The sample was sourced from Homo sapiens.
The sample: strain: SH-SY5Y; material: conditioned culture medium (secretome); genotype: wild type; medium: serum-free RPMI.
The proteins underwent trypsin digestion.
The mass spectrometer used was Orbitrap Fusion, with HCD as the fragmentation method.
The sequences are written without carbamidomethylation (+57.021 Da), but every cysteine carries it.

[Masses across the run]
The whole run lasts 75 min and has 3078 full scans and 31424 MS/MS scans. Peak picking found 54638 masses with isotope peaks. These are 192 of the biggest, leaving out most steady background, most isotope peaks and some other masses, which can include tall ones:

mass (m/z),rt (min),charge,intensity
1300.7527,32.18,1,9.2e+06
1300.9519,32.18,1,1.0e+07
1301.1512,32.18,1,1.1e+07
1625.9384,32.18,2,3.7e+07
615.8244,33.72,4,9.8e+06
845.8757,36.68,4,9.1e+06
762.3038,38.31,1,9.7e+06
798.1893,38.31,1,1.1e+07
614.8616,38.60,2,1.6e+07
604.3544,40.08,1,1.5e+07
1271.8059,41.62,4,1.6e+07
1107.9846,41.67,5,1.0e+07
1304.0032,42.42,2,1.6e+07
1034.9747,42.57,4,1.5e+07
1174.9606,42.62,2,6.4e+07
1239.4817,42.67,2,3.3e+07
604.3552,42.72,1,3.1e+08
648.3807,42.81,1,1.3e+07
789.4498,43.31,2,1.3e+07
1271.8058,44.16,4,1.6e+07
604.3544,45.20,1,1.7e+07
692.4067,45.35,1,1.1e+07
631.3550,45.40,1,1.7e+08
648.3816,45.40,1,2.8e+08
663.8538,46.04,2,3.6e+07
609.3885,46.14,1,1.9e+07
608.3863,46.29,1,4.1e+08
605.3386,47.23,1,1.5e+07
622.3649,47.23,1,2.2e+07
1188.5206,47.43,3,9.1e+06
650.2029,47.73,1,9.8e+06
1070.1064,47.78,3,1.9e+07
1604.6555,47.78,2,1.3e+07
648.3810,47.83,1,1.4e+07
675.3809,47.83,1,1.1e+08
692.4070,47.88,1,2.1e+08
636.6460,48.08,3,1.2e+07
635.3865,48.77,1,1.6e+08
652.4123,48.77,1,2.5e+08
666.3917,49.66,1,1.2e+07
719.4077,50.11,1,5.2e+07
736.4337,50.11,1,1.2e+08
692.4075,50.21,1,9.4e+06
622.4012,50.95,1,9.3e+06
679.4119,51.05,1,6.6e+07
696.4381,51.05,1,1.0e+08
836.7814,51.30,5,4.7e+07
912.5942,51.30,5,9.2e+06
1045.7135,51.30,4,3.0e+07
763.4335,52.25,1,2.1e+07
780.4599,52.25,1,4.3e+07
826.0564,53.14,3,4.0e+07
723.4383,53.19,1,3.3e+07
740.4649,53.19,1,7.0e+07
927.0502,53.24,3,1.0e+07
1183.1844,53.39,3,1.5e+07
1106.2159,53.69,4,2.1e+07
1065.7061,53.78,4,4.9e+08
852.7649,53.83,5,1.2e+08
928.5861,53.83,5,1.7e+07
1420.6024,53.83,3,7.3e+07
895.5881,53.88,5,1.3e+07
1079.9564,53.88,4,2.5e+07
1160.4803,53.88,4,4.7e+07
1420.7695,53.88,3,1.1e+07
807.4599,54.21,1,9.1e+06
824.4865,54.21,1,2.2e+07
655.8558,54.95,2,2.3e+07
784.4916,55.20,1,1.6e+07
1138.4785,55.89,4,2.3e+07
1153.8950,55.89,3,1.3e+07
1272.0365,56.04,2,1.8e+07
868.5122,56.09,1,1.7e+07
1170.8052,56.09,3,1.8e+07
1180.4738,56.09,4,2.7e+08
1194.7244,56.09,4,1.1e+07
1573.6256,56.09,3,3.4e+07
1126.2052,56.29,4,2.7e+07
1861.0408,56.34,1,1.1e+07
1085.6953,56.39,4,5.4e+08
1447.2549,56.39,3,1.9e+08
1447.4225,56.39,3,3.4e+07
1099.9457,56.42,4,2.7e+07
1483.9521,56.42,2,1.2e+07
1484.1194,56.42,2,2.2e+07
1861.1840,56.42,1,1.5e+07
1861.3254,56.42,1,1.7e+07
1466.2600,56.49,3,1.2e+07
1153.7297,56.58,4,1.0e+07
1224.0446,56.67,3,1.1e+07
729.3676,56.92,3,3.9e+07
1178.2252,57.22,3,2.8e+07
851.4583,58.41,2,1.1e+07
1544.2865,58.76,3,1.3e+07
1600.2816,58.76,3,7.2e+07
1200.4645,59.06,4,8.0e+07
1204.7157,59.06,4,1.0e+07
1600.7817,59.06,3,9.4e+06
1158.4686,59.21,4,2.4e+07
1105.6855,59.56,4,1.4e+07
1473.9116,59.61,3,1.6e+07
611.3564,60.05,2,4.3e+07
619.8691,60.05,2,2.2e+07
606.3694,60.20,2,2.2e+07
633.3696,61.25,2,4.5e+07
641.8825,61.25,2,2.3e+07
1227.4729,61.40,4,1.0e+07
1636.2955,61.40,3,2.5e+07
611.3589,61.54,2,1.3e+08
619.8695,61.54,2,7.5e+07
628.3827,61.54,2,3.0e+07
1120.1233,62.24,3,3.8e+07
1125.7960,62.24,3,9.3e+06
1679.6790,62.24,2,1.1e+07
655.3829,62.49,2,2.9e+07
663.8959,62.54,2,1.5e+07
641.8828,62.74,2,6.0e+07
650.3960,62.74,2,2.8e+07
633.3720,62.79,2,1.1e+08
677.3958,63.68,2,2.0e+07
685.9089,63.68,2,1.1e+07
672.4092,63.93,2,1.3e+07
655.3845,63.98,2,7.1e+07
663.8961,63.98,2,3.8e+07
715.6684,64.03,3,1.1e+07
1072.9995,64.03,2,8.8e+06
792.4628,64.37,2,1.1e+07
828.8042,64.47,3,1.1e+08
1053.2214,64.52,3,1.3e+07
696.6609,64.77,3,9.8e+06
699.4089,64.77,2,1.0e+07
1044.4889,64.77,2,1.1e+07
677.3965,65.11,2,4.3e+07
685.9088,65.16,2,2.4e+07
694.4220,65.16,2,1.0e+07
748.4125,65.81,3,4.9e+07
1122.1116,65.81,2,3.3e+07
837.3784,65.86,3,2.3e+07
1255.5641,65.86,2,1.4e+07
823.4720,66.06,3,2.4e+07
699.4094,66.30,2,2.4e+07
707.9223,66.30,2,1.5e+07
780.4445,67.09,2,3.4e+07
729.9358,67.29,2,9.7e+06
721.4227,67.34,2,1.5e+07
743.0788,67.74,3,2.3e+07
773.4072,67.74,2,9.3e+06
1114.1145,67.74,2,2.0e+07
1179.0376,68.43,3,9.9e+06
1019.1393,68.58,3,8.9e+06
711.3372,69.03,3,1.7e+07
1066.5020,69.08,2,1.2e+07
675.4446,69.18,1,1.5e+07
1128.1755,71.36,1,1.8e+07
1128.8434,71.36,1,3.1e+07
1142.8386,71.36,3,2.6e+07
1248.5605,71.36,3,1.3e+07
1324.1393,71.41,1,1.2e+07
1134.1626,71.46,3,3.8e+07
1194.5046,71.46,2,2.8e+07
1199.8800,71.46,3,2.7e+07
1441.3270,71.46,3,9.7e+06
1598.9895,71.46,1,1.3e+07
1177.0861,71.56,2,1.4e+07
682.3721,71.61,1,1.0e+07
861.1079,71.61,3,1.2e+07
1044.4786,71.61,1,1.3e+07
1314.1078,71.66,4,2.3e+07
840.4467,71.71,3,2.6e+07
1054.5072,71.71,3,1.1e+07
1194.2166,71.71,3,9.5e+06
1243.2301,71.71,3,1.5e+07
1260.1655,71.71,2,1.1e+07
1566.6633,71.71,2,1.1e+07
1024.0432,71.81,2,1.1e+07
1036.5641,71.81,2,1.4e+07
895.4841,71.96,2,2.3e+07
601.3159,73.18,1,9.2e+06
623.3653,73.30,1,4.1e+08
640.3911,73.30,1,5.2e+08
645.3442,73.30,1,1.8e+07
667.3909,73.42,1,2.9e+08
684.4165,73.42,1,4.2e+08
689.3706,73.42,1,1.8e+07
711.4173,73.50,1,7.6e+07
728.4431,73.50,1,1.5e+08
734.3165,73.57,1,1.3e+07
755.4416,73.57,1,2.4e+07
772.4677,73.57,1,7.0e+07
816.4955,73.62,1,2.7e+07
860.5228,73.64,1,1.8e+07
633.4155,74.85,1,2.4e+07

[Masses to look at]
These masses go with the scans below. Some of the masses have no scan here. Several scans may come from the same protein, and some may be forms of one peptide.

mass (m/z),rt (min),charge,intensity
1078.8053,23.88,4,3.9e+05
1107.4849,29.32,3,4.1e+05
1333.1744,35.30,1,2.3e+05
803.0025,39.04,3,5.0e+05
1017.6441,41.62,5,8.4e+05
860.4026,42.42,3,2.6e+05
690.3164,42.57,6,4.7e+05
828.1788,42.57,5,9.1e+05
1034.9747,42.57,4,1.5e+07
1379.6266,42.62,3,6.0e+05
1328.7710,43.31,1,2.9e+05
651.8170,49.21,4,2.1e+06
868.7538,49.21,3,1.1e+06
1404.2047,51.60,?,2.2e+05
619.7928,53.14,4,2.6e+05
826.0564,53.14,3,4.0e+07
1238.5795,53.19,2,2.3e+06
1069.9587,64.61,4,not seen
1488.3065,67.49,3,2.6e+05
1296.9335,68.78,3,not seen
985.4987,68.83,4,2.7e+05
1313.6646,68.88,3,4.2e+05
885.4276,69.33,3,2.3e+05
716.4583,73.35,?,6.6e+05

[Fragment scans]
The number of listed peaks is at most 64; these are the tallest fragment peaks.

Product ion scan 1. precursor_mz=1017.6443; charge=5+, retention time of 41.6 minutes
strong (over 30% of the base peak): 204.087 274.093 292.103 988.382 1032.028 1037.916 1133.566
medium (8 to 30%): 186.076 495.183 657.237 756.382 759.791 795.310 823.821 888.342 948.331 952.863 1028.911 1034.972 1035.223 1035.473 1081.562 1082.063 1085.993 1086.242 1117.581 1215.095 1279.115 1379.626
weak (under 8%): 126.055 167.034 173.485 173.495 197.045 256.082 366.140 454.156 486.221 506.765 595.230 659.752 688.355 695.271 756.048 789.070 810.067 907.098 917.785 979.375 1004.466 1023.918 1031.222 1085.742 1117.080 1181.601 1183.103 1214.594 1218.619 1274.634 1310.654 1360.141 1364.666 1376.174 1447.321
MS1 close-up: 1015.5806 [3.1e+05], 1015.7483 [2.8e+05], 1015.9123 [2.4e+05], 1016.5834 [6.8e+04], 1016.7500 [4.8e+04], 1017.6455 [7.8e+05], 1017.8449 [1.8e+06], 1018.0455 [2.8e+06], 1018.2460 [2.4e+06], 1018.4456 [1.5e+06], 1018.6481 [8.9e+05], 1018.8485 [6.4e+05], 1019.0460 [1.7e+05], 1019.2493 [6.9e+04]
Rank 1: none found

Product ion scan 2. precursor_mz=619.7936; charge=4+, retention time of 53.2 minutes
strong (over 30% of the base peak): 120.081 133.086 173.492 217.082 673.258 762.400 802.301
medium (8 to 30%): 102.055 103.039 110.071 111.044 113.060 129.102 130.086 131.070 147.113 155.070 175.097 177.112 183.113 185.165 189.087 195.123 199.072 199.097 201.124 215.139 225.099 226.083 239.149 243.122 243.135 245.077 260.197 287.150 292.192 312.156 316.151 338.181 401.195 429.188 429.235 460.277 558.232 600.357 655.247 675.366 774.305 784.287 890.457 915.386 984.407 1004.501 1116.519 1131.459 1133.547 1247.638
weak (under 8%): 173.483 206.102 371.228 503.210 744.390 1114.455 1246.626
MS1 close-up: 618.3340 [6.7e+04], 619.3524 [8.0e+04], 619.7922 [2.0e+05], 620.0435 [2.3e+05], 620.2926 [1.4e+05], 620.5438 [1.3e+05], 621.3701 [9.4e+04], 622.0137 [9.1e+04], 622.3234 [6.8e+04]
Rank 1: HSGFEDELSEVLENQSSQAELK (confidence 0.99)
What each peak is: 147.113: y1, 260.197: y2, 195.123: y3++, 460.277: y4, 675.366: y6, 762.400: y7, 890.457: y8, 1004.501: y9, 1133.547: y10, 1246.626: y11, 225.099: b2, 429.188: b4, 558.232: b5, 673.258: b6, 802.301: b7, 915.386: b8, 1131.459: b10, 129.102: y1-H2O, 130.086: y1-NH3, 371.228: y3-H2O, 744.390: y7-H2O, 1116.519: y10-NH3, 655.247: b6-H2O, 784.287: b7-H2O, 984.407: b9-H2O, 401.195: a4, 774.305: a7, 183.113: LS-H2O internal, 189.087: SE-CO internal, 199.072: SE-H2O internal, 201.124: LS internal, 215.139: EL-CO internal, 217.082: SE internal, 243.135: EL internal, 245.077: ED internal, 316.151: SEV internal, 429.235: LSEV internal, 102.055: imm E, 110.071: imm H, 120.081: imm F, 1247.638: y11 isotope

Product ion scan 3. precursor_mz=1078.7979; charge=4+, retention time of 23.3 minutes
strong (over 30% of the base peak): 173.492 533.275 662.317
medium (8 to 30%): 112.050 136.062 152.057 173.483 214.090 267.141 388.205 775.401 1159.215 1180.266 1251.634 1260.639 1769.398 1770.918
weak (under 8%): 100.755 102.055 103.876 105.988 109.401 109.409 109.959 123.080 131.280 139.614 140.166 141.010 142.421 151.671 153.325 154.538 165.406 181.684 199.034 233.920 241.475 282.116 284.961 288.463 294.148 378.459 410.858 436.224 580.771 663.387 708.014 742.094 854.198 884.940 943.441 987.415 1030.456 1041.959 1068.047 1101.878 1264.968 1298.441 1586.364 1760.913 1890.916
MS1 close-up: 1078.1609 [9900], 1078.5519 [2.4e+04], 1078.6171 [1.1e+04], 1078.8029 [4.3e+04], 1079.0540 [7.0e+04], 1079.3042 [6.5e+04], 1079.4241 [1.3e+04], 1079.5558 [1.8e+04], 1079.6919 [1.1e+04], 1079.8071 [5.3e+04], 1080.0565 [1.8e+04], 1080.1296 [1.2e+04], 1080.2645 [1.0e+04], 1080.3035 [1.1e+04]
Rank 1: unidentified

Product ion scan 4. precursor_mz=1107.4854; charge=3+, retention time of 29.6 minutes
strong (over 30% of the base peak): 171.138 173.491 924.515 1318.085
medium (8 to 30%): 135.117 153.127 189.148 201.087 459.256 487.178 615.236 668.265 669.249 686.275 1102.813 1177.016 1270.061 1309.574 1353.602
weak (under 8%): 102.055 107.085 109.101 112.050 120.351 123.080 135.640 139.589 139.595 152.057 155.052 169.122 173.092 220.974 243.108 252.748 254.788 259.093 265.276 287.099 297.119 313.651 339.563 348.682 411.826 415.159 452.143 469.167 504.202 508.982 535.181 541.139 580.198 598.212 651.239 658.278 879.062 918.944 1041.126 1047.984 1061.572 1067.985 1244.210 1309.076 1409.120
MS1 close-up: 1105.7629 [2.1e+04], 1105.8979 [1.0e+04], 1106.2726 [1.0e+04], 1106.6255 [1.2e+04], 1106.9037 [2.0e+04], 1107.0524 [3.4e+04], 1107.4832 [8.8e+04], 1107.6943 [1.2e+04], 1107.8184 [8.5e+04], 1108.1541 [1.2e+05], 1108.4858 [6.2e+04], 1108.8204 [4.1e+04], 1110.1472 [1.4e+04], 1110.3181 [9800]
Rank 1: AEGN(deam)NQAPGEEEEEEEEATNTHPPASLPSQK (confidence 0.30); alternatively AEGNN(deam)QAPGEEEEEEEEATNTHPPASLPSQK (confidence 0.25)
What each peak is for the first candidate: 459.256: y4, 924.515: y9, 1061.572: y10, 1318.085: y24++, 1353.602: y25++, 201.087: b2, 487.178: b5, 615.236: b6, 686.275: b7, 1309.076: y24-H2O++, 1309.574: y24-NH3++, 1409.120: y26-NH3++, 469.167: b5-H2O, 598.212: b6-NH3, 668.265: b7-H2O, 669.249: b7-NH3, 173.092: a2, 658.278: a7, 243.108: NQ internal, 259.093: EE internal, 287.099: GN(deam)N internal, 415.159: GN(deam)NQ internal, 102.055: imm E

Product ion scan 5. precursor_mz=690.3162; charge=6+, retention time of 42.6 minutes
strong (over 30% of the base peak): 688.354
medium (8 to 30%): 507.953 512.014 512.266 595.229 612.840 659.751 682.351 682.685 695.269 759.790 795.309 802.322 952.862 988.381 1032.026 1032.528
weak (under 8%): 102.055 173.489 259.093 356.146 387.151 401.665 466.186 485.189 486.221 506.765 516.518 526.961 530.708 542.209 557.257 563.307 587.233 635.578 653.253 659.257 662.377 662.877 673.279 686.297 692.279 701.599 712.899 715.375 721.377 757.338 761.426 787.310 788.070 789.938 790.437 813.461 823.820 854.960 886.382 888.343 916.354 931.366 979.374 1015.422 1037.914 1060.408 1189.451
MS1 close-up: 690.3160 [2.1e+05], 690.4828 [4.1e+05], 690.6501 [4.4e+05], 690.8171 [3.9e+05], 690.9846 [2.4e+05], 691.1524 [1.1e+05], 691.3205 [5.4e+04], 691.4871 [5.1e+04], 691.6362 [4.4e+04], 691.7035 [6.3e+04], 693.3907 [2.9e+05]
Rank 1: REEEEEEEEEAEAGEEAVPEEEGPTVVLNPHPSLGYK (confidence 0.99)
What each peak is: 506.765: y9++, 563.307: y10++, 612.840: y11++, 662.377: y12++, 712.899: y13++, 761.426: y14++, 507.953: y14+++, 789.938: y15++, 526.961: y15+++, 1032.026: y19++, 688.354: y19+++, 721.377: y20+++, 788.070: y22+++, 673.279: b5, 802.322: b6, 401.665: b6++, 931.366: b7, 466.186: b7++, 1060.408: b8, 530.708: b8++, 1189.451: b9, 595.229: b9++, 659.751: b10++, 695.269: b11++, 759.790: b12++, 795.309: b13++, 823.820: b14++, 888.343: b15++, 952.862: b16++, 988.381: b17++, 1037.914: b18++, 979.374: b17-H2O++, 259.093: EE internal, 356.146: PEE internal, 387.151: EAGE internal, 485.189: PEEE internal, 542.209: PEEEG internal, 102.055: imm E, 662.877: y12++ isotope, 790.437: y15++ isotope, 1032.528: y19++ isotope

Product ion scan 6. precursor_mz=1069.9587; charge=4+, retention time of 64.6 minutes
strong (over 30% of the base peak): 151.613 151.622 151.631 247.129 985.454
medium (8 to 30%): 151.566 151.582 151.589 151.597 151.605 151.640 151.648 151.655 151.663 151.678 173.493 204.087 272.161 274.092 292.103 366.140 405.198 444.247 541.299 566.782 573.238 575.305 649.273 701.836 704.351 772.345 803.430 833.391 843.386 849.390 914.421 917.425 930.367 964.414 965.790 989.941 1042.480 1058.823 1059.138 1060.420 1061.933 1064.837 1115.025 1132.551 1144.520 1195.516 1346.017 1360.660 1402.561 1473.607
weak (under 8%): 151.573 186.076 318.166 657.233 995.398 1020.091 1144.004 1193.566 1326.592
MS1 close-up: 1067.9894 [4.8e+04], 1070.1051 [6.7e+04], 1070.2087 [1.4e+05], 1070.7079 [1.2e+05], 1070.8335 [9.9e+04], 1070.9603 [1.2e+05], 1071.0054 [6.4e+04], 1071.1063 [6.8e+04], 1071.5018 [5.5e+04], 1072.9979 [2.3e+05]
Rank 1: TASLELGEDDDEQEDDDIEYFCQAVGEAPSEDLFPEAK (confidence 0.60)
What each peak is: 444.247: y4, 1132.551: y10, 566.782: y10++, 1144.004: y20++

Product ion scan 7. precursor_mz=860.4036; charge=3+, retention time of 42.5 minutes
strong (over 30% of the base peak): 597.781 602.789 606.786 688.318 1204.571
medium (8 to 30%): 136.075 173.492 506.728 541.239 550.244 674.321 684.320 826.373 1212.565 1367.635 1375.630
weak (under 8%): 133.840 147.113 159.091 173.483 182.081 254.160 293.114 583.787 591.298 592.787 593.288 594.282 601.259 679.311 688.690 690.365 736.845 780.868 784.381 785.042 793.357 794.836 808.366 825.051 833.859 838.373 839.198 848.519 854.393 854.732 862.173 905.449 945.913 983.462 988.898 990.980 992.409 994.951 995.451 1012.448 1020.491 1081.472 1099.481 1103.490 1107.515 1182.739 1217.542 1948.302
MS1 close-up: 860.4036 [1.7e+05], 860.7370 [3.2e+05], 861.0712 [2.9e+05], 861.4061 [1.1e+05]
Rank 1: ERADEPQWSLYPSDSQVSEEVK (confidence 0.99)
What each peak is: 147.113: y1, 591.298: y5, 690.365: y6, 1020.491: y9, 1107.515: y10, 1204.571: y11, 602.789: y11++, 1367.635: y12, 684.320: y12++, 784.381: y14++, 601.259: b5, 826.373: b7, 1012.448: b8, 506.728: b8++, 1099.481: b9, 550.244: b9++, 1212.565: b10, 606.786: b10++, 1375.630: b11, 688.318: b11++, 736.845: b12++, 994.951: b17++, 1103.490: y19-NH3++, 808.366: b7-H2O, 1081.472: b9-H2O, 541.239: b9-H2O++, 597.781: b10-H2O++, 679.311: b11-H2O++, 854.393: parent-H2O+++, 854.732: parent-NH3+++, 136.075: imm Y, 159.091: imm W, 995.451: b17++ isotope

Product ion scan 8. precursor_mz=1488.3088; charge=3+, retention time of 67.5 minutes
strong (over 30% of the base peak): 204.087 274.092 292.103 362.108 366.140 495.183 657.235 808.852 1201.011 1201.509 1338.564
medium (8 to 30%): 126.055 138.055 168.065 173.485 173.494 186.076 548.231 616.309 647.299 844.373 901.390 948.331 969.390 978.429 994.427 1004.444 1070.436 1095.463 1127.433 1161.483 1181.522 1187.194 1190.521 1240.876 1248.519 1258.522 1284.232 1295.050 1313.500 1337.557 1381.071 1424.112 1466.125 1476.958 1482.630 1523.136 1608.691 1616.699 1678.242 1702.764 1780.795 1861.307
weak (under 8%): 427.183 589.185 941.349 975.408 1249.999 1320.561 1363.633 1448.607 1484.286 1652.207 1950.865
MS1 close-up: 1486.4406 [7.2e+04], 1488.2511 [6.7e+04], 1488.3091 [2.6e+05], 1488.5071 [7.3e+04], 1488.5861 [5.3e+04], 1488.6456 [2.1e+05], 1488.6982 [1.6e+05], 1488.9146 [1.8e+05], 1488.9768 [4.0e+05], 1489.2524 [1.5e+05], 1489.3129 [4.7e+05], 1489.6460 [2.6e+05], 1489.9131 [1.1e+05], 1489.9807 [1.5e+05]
Rank 1: NQPYIDDEWSGLNGLSSADPNSDWNAPAEEWGNWVDEER (confidence 0.99)
What each peak is: 548.231: y4, 647.299: y5, 1004.444: y8, 1190.521: y9, 1448.607: y11, 1616.699: y13, 808.852: y13++, 844.373: y14++, 901.390: y15++, 994.427: y16++, 1095.463: y18++, 1201.011: y20++, 1258.522: y21++, 1337.557: y23++, 1381.071: y24++, 1466.125: y26++, 1523.136: y27++, 616.309: b5, 975.408: b8, 1161.483: b9, 1248.519: b10, 1702.764: b15, 1249.999: y21-NH3++, 1482.630: parent-NH3+++, 427.183: PAEE internal, 1201.509: y20++ isotope

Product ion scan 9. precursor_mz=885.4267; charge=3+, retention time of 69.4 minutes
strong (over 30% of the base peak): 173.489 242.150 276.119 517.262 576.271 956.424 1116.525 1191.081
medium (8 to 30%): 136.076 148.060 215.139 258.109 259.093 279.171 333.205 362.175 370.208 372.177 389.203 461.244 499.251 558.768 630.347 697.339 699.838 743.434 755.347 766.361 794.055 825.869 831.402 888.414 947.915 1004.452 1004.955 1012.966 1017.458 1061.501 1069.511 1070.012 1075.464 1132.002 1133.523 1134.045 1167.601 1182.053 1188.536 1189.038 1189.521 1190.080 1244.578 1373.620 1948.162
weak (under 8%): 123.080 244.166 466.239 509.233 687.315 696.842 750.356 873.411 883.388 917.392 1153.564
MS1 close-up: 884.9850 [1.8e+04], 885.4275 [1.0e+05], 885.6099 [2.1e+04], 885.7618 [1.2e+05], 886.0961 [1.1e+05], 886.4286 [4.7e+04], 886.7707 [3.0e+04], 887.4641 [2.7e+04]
Rank 1: TLM(ox)VDPSQEVQENYNFLLQLQE (confidence 0.99)
What each peak is: 148.060: y1, 276.119: y2, 389.203: y3, 517.262: y4, 630.347: y5, 743.434: y6, 1167.601: y9, 215.139: b2, 362.175: b3, 461.244: b4, 576.271: b5, 888.414: b8, 1017.458: b9, 1116.525: b10, 1244.578: b11, 1373.620: b12, 258.109: y2-H2O, 259.093: y2-NH3, 372.177: y3-NH3, 499.251: y4-H2O, 242.150: LQ internal, 370.208: QLQ internal, 136.076: imm Y

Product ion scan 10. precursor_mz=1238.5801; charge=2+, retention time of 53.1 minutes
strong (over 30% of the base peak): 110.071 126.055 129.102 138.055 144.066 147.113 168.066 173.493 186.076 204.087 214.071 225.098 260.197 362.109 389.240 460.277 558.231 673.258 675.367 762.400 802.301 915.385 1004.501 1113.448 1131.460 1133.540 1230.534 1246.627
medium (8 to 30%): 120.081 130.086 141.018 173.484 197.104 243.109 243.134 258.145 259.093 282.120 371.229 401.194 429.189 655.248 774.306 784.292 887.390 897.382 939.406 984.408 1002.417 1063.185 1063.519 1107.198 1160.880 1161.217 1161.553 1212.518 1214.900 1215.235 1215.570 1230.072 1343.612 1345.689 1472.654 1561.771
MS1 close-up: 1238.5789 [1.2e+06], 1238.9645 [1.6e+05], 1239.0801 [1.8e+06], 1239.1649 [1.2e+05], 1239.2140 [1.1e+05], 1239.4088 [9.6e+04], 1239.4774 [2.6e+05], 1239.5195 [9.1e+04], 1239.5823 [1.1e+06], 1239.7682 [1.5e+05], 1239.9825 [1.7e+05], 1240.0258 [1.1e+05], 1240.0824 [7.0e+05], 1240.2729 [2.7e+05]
The same neutral mass as scan 2, in a different charge state and at about the same time. Recurring here: that scan's y1, y2, y4, y6, y7, y9, y10 and y11.
Rank 1: HSGFEDELSEVLENQSSQAELK (confidence 0.99)
What each peak is: 147.113: y1, 260.197: y2, 389.240: y3, 460.277: y4, 675.367: y6, 762.400: y7, 1004.501: y9, 1133.540: y10, 1246.627: y11, 1345.689: y12, 1561.771: y14, 225.098: b2, 282.120: b3, 429.189: b4, 558.231: b5, 673.258: b6, 802.301: b7, 915.385: b8, 1002.417: b9, 1131.460: b10, 1230.534: b11, 1343.612: b12, 1472.654: b13, 129.102: y1-H2O, 130.086: y1-NH3, 371.229: y3-H2O, 655.248: b6-H2O, 784.292: b7-H2O, 897.382: b8-H2O, 984.408: b9-H2O, 1113.448: b10-H2O, 1212.518: b11-H2O, 197.104: a2, 401.194: a4, 774.306: a7, 887.390: a8, 1230.072: parent-NH3++, 243.109: NQ internal, 243.134: EL internal, 110.071: imm H, 120.081: imm F

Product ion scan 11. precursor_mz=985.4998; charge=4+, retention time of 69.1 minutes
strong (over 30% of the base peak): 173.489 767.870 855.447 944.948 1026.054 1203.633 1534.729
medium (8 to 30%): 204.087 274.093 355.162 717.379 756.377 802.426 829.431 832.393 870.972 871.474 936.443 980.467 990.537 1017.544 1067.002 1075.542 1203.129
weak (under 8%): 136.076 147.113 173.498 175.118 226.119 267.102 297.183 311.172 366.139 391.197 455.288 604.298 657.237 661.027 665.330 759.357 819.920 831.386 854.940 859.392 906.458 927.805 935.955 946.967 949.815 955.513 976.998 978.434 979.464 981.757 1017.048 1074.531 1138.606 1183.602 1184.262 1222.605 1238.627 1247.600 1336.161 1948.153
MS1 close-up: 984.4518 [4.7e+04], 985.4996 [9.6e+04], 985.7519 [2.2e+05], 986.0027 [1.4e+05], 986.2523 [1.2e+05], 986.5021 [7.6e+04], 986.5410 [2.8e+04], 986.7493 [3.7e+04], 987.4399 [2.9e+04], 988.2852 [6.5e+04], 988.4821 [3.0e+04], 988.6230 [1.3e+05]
Rank 1: QVYPDVEPGYLRPLIPAAAPQEPDTFEDIINDVEK (confidence 0.90)
What each peak is: 147.113: y1, 604.298: y5, 717.379: y6, 1074.531: y9, 1534.729: y13, 767.870: y13++, 832.393: y14++, 944.948: y16++, 980.467: y17++, 1183.602: y32+++, 391.197: b3, 831.386: b7, 870.972: b15++, 990.537: b18++, 1026.054: b19++, 1138.606: b21++, 1203.129: b22++, 759.357: y13-NH3++, 936.443: y16-NH3++, 1017.048: b19-H2O++, 1017.544: b19-NH3++, 226.119: PQ internal, 311.172: PAAA internal, 355.162: PQE internal, 136.076: imm Y, 871.474: b15++ isotope, 1075.542: y9 isotope, 1203.633: b22++ isotope

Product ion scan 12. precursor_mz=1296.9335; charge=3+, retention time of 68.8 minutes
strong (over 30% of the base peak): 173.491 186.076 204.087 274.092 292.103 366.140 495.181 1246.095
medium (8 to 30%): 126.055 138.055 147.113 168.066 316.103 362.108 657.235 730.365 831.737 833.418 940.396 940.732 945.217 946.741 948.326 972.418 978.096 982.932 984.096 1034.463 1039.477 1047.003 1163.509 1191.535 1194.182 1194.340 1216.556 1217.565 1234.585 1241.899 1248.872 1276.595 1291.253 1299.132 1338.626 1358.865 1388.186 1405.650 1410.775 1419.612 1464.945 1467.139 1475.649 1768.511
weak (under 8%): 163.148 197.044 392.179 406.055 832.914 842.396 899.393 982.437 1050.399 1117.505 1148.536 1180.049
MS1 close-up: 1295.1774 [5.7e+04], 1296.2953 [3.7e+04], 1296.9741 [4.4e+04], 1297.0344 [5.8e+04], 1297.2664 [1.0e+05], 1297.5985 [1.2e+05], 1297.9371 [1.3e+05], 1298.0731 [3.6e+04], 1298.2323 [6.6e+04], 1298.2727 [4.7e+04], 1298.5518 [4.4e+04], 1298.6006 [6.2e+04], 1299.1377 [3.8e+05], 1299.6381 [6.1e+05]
Rank 1: EVSSPDDLELELENLEINDDTLELEGGDEAEDLTK (confidence 0.60)
What each peak is: 147.113: y1, 1034.463: y10, 1163.509: y11, 1276.595: y12, 982.437: y18++, 972.418: b9, 1291.253: parent-NH3+++, 982.932: y18++ isotope

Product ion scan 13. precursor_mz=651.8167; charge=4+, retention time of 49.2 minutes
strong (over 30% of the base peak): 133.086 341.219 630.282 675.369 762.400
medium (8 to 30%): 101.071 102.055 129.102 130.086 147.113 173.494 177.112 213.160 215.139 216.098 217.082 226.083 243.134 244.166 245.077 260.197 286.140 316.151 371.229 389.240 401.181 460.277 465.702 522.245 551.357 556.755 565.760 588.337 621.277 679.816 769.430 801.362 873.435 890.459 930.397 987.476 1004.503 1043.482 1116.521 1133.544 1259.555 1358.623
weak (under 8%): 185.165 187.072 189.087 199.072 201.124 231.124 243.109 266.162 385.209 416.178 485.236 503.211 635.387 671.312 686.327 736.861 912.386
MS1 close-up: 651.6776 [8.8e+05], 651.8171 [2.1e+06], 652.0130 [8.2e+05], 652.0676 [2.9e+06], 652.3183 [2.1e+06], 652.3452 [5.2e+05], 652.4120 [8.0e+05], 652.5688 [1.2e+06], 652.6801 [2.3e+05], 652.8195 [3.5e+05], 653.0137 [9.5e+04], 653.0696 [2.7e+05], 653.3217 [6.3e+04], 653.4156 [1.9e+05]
Compared with scan 10, the neutral mass is about 128.09 Da heavier. Shared peaks include that scan's y1, y2, y3, y4, y6, y7, y9 and y10. Moved by the same mass: scan 10's b5 to 686.327 (b6 here), b6 to 801.362 (b7 here), b7 to 930.397 (b8 here), b8 to 1043.482 (b9 here), b10 to 1259.555 (b11 here).
Rank 1: KHSGFEDELSEVLENQSSQAELK (confidence 0.99)
What each peak is: 147.113: y1, 260.197: y2, 389.240: y3, 460.277: y4, 588.337: y5, 675.369: y6, 762.400: y7, 890.459: y8, 1004.503: y9, 1133.544: y10, 266.162: b2, 686.327: b6, 801.362: b7, 401.181: b7++, 930.397: b8, 465.702: b8++, 1043.482: b9, 522.245: b9++, 565.760: b10++, 1259.555: b11, 630.282: b11++, 1358.623: b12, 679.816: b12++, 129.102: y1-H2O, 130.086: y1-NH3, 371.229: y3-H2O, 873.435: y8-NH3, 987.476: y9-NH3, 1116.521: y10-NH3, 912.386: b8-H2O, 556.755: b10-H2O++, 621.277: b11-H2O++, 185.165: VL-CO internal, 189.087: SE-CO internal, 199.072: SE-H2O internal, 201.124: LS internal, 213.160: VL internal, 215.139: EL-CO internal, 216.098: QS internal, 217.082: SE internal, 243.109: NQ internal, 243.134: EL internal, 245.077: ED internal, 316.151: SEV internal, 416.178: SQAE internal, 485.236: LENQ internal, 101.071: imm Q, 102.055: imm E
Probably co-isolated: ADVVWKDVDGVSMPIPPK [z=3] - 187.072: b2, 244.166: y2, 286.140: b3, 341.219: y3, 385.209: b4, 551.357: y5, 769.430: y7

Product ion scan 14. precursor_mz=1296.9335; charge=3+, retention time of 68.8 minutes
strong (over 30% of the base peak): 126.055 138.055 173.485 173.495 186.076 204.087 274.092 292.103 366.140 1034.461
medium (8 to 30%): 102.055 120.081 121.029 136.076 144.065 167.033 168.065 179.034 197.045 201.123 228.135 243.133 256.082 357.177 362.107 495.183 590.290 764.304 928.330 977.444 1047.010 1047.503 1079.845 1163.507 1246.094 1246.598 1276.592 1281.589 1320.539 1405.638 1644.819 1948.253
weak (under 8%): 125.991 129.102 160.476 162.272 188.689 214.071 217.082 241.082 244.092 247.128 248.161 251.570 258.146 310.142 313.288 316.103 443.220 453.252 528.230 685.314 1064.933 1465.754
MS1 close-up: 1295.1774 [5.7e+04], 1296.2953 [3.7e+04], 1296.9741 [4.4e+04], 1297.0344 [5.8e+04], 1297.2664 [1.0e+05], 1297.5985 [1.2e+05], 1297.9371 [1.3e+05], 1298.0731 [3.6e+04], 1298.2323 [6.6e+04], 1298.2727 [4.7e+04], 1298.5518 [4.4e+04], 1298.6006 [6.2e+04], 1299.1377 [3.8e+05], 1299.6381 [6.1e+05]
Rank 1: EVSSPDDLELELENLEINDDTLELEGGDEAEDLTK (confidence 0.60)
What each peak is: 248.161: y2, 977.444: y9, 1034.461: y10, 1163.507: y11, 1276.592: y12, 1405.638: y13, 1281.589: y23++, 129.102: y1-H2O, 102.055: a1, 201.123: a2

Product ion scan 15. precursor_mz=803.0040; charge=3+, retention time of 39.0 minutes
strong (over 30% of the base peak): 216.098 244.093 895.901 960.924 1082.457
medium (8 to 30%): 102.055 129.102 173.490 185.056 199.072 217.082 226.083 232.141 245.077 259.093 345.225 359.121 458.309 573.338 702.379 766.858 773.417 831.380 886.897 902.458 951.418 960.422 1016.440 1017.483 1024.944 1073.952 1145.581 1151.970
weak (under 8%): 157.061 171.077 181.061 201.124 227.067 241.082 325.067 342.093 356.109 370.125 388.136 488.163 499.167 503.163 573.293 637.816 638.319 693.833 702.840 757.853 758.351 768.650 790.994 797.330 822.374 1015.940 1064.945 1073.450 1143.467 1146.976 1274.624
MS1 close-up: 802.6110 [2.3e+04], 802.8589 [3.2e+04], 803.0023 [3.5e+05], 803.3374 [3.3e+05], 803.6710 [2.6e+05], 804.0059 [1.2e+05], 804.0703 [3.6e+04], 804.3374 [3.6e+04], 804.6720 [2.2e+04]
Rank 1: NEDEEEEEEEKDEAEDLLGR (confidence 0.99)
What each peak is: 232.141: y2, 345.225: y3, 458.309: y4, 573.338: y5, 702.379: y6, 773.417: y7, 902.458: y8, 1017.483: y9, 1145.581: y10, 573.293: y10++, 1274.624: y11, 637.816: y11++, 766.858: y13++, 831.380: y14++, 895.901: y15++, 960.422: y16++, 1024.944: y17++, 1082.457: y18++, 1146.976: y19++, 244.093: b2, 359.121: b3, 488.163: b4, 757.853: y13-H2O++, 758.351: y13-NH3++, 822.374: y14-H2O++, 886.897: y15-H2O++, 951.418: y16-H2O++, 1015.940: y17-H2O++, 1073.450: y18-H2O++, 1073.952: y18-NH3++, 226.083: b2-H2O, 227.067: b2-NH3, 342.093: b3-NH3, 216.098: a2, 797.330: parent-NH3+++, 217.082: ED-CO internal, 241.082: EE-H2O internal, 245.077: ED internal, 259.093: EE internal, 370.125: EEE-H2O internal, 388.136: EEE internal, 503.163: EDEE internal, 102.055: imm E, 638.319: y11++ isotope, 960.924: y16++ isotope, 1016.440: y17-H2O++ isotope

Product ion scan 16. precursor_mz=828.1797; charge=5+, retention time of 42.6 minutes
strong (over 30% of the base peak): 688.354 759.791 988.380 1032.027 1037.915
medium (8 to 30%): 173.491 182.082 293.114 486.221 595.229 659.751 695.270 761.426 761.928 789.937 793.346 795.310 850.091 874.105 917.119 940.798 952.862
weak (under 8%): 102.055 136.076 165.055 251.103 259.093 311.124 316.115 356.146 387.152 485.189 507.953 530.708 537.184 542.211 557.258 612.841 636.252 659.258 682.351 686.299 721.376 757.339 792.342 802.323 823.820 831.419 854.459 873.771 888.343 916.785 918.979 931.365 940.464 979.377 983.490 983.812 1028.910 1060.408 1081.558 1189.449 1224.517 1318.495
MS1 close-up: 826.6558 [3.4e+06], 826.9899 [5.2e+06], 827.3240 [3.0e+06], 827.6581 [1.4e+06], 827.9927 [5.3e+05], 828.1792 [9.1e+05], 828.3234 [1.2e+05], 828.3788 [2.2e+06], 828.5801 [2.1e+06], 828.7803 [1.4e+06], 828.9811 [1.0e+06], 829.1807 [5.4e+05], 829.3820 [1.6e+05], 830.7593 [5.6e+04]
Same neutral mass as scan 5, in a different charge state and at about the same time. The peaks in common include that scan's b18++, y11++, y14++, y14+++, y15++, y19++, y19+++ and y20+++.
Rank 1: REEEEEEEEEAEAGEEAVPEEEGPTVVLNPHPSLGYK (confidence 0.99)
What each peak is: 612.841: y11++, 761.426: y14++, 507.953: y14+++, 789.937: y15++, 854.459: y16++, 918.979: y17++, 1032.027: y19++, 688.354: y19+++, 1081.558: y20++, 721.376: y20+++, 850.091: y24+++, 873.771: y25+++, 916.785: y26+++, 940.464: y27+++, 802.323: b6, 931.365: b7, 1060.408: b8, 530.708: b8++, 1189.449: b9, 595.229: b9++, 1318.495: b10, 659.751: b10++, 695.270: b11++, 759.791: b12++, 795.310: b13++, 823.820: b14++, 888.343: b15++, 952.862: b16++, 988.380: b17++, 1037.915: b18++, 979.377: b17-H2O++, 1028.910: b18-H2O++, 259.093: EE internal, 316.115: GEE internal, 356.146: PEE internal, 387.152: EAGE internal, 485.189: PEEE internal, 542.211: PEEEG internal, 102.055: imm E, 136.076: imm Y, 761.928: y14++ isotope, 874.105: y25+++ isotope, 917.119: y26+++ isotope, 940.798: y27+++ isotope

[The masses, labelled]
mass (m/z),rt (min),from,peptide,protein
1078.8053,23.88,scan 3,unknown,-
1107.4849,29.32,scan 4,AEGN(deam)NQAPGEEEEEEEEATNTHPPASLPSQK (only a guess),"CHGA, if the peptide is right"
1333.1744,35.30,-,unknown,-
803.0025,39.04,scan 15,NEDEEEEEEEKDEAEDLLGR,SUPT16H
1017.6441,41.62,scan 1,unknown,-
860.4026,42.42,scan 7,ERADEPQWSLYPSDSQVSEEVK,CHGB
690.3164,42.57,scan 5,REEEEEEEEEAEAGEEAVPEEEGPTVVLNPHPSLGYK,CHGA
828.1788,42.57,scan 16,REEEEEEEEEAEAGEEAVPEEEGPTVVLNPHPSLGYK,CHGA
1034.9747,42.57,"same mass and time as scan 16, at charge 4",REEEEEEEEEAEAGEEAVPEEEGPTVVLNPHPSLGYK,CHGA
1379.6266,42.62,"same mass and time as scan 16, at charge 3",REEEEEEEEEAEAGEEAVPEEEGPTVVLNPHPSLGYK,CHGA
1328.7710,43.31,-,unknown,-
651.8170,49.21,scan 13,KHSGFEDELSEVLENQSSQAELK,CHGA
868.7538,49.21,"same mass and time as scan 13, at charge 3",KHSGFEDELSEVLENQSSQAELK,CHGA
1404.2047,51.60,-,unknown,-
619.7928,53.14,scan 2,HSGFEDELSEVLENQSSQAELK,CHGA
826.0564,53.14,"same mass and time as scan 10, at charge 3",HSGFEDELSEVLENQSSQAELK,CHGA
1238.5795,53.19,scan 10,HSGFEDELSEVLENQSSQAELK,CHGA
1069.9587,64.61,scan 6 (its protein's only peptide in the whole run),TASLELGEDDDEQEDDDIEYFCQAVGEAPSEDLFPEAK (uncertain),"PPAN, if the peptide is right (rests on one peptide)"
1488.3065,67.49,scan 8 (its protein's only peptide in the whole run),NQPYIDDEWSGLNGLSSADPNSDWNAPAEEWGNWVDEER,MTDH (rests on one peptide)
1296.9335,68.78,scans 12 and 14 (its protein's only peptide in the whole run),EVSSPDDLELELENLEINDDTLELEGGDEAEDLTK (uncertain),"UPF2, if the peptide is right (rests on one peptide)"
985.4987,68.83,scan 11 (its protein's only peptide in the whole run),QVYPDVEPGYLRPLIPAAAPQEPDTFEDIINDVEK,DDC (rests on one peptide)
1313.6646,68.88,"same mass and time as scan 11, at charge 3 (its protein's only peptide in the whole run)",QVYPDVEPGYLRPLIPAAAPQEPDTFEDIINDVEK,DDC (rests on one peptide)
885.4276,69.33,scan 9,TLM(ox)VDPSQEVQENYNFLLQLQE,SUPT16H
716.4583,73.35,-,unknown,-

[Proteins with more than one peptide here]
- Scans 2, 5, 10, 13 and 16: 3 peptides of Chromogranin-A (CHGA, P10645). These scans cover residues 96-118 and 227-263 of its 457 residues. Scan 4 may belong here too.
- Scans 9 and 15: 2 peptides of FACT complex subunit SPT16 (SUPT16H, Q9Y5B9). These scans cover residues 289-310 and 434-453 of its 1047 residues.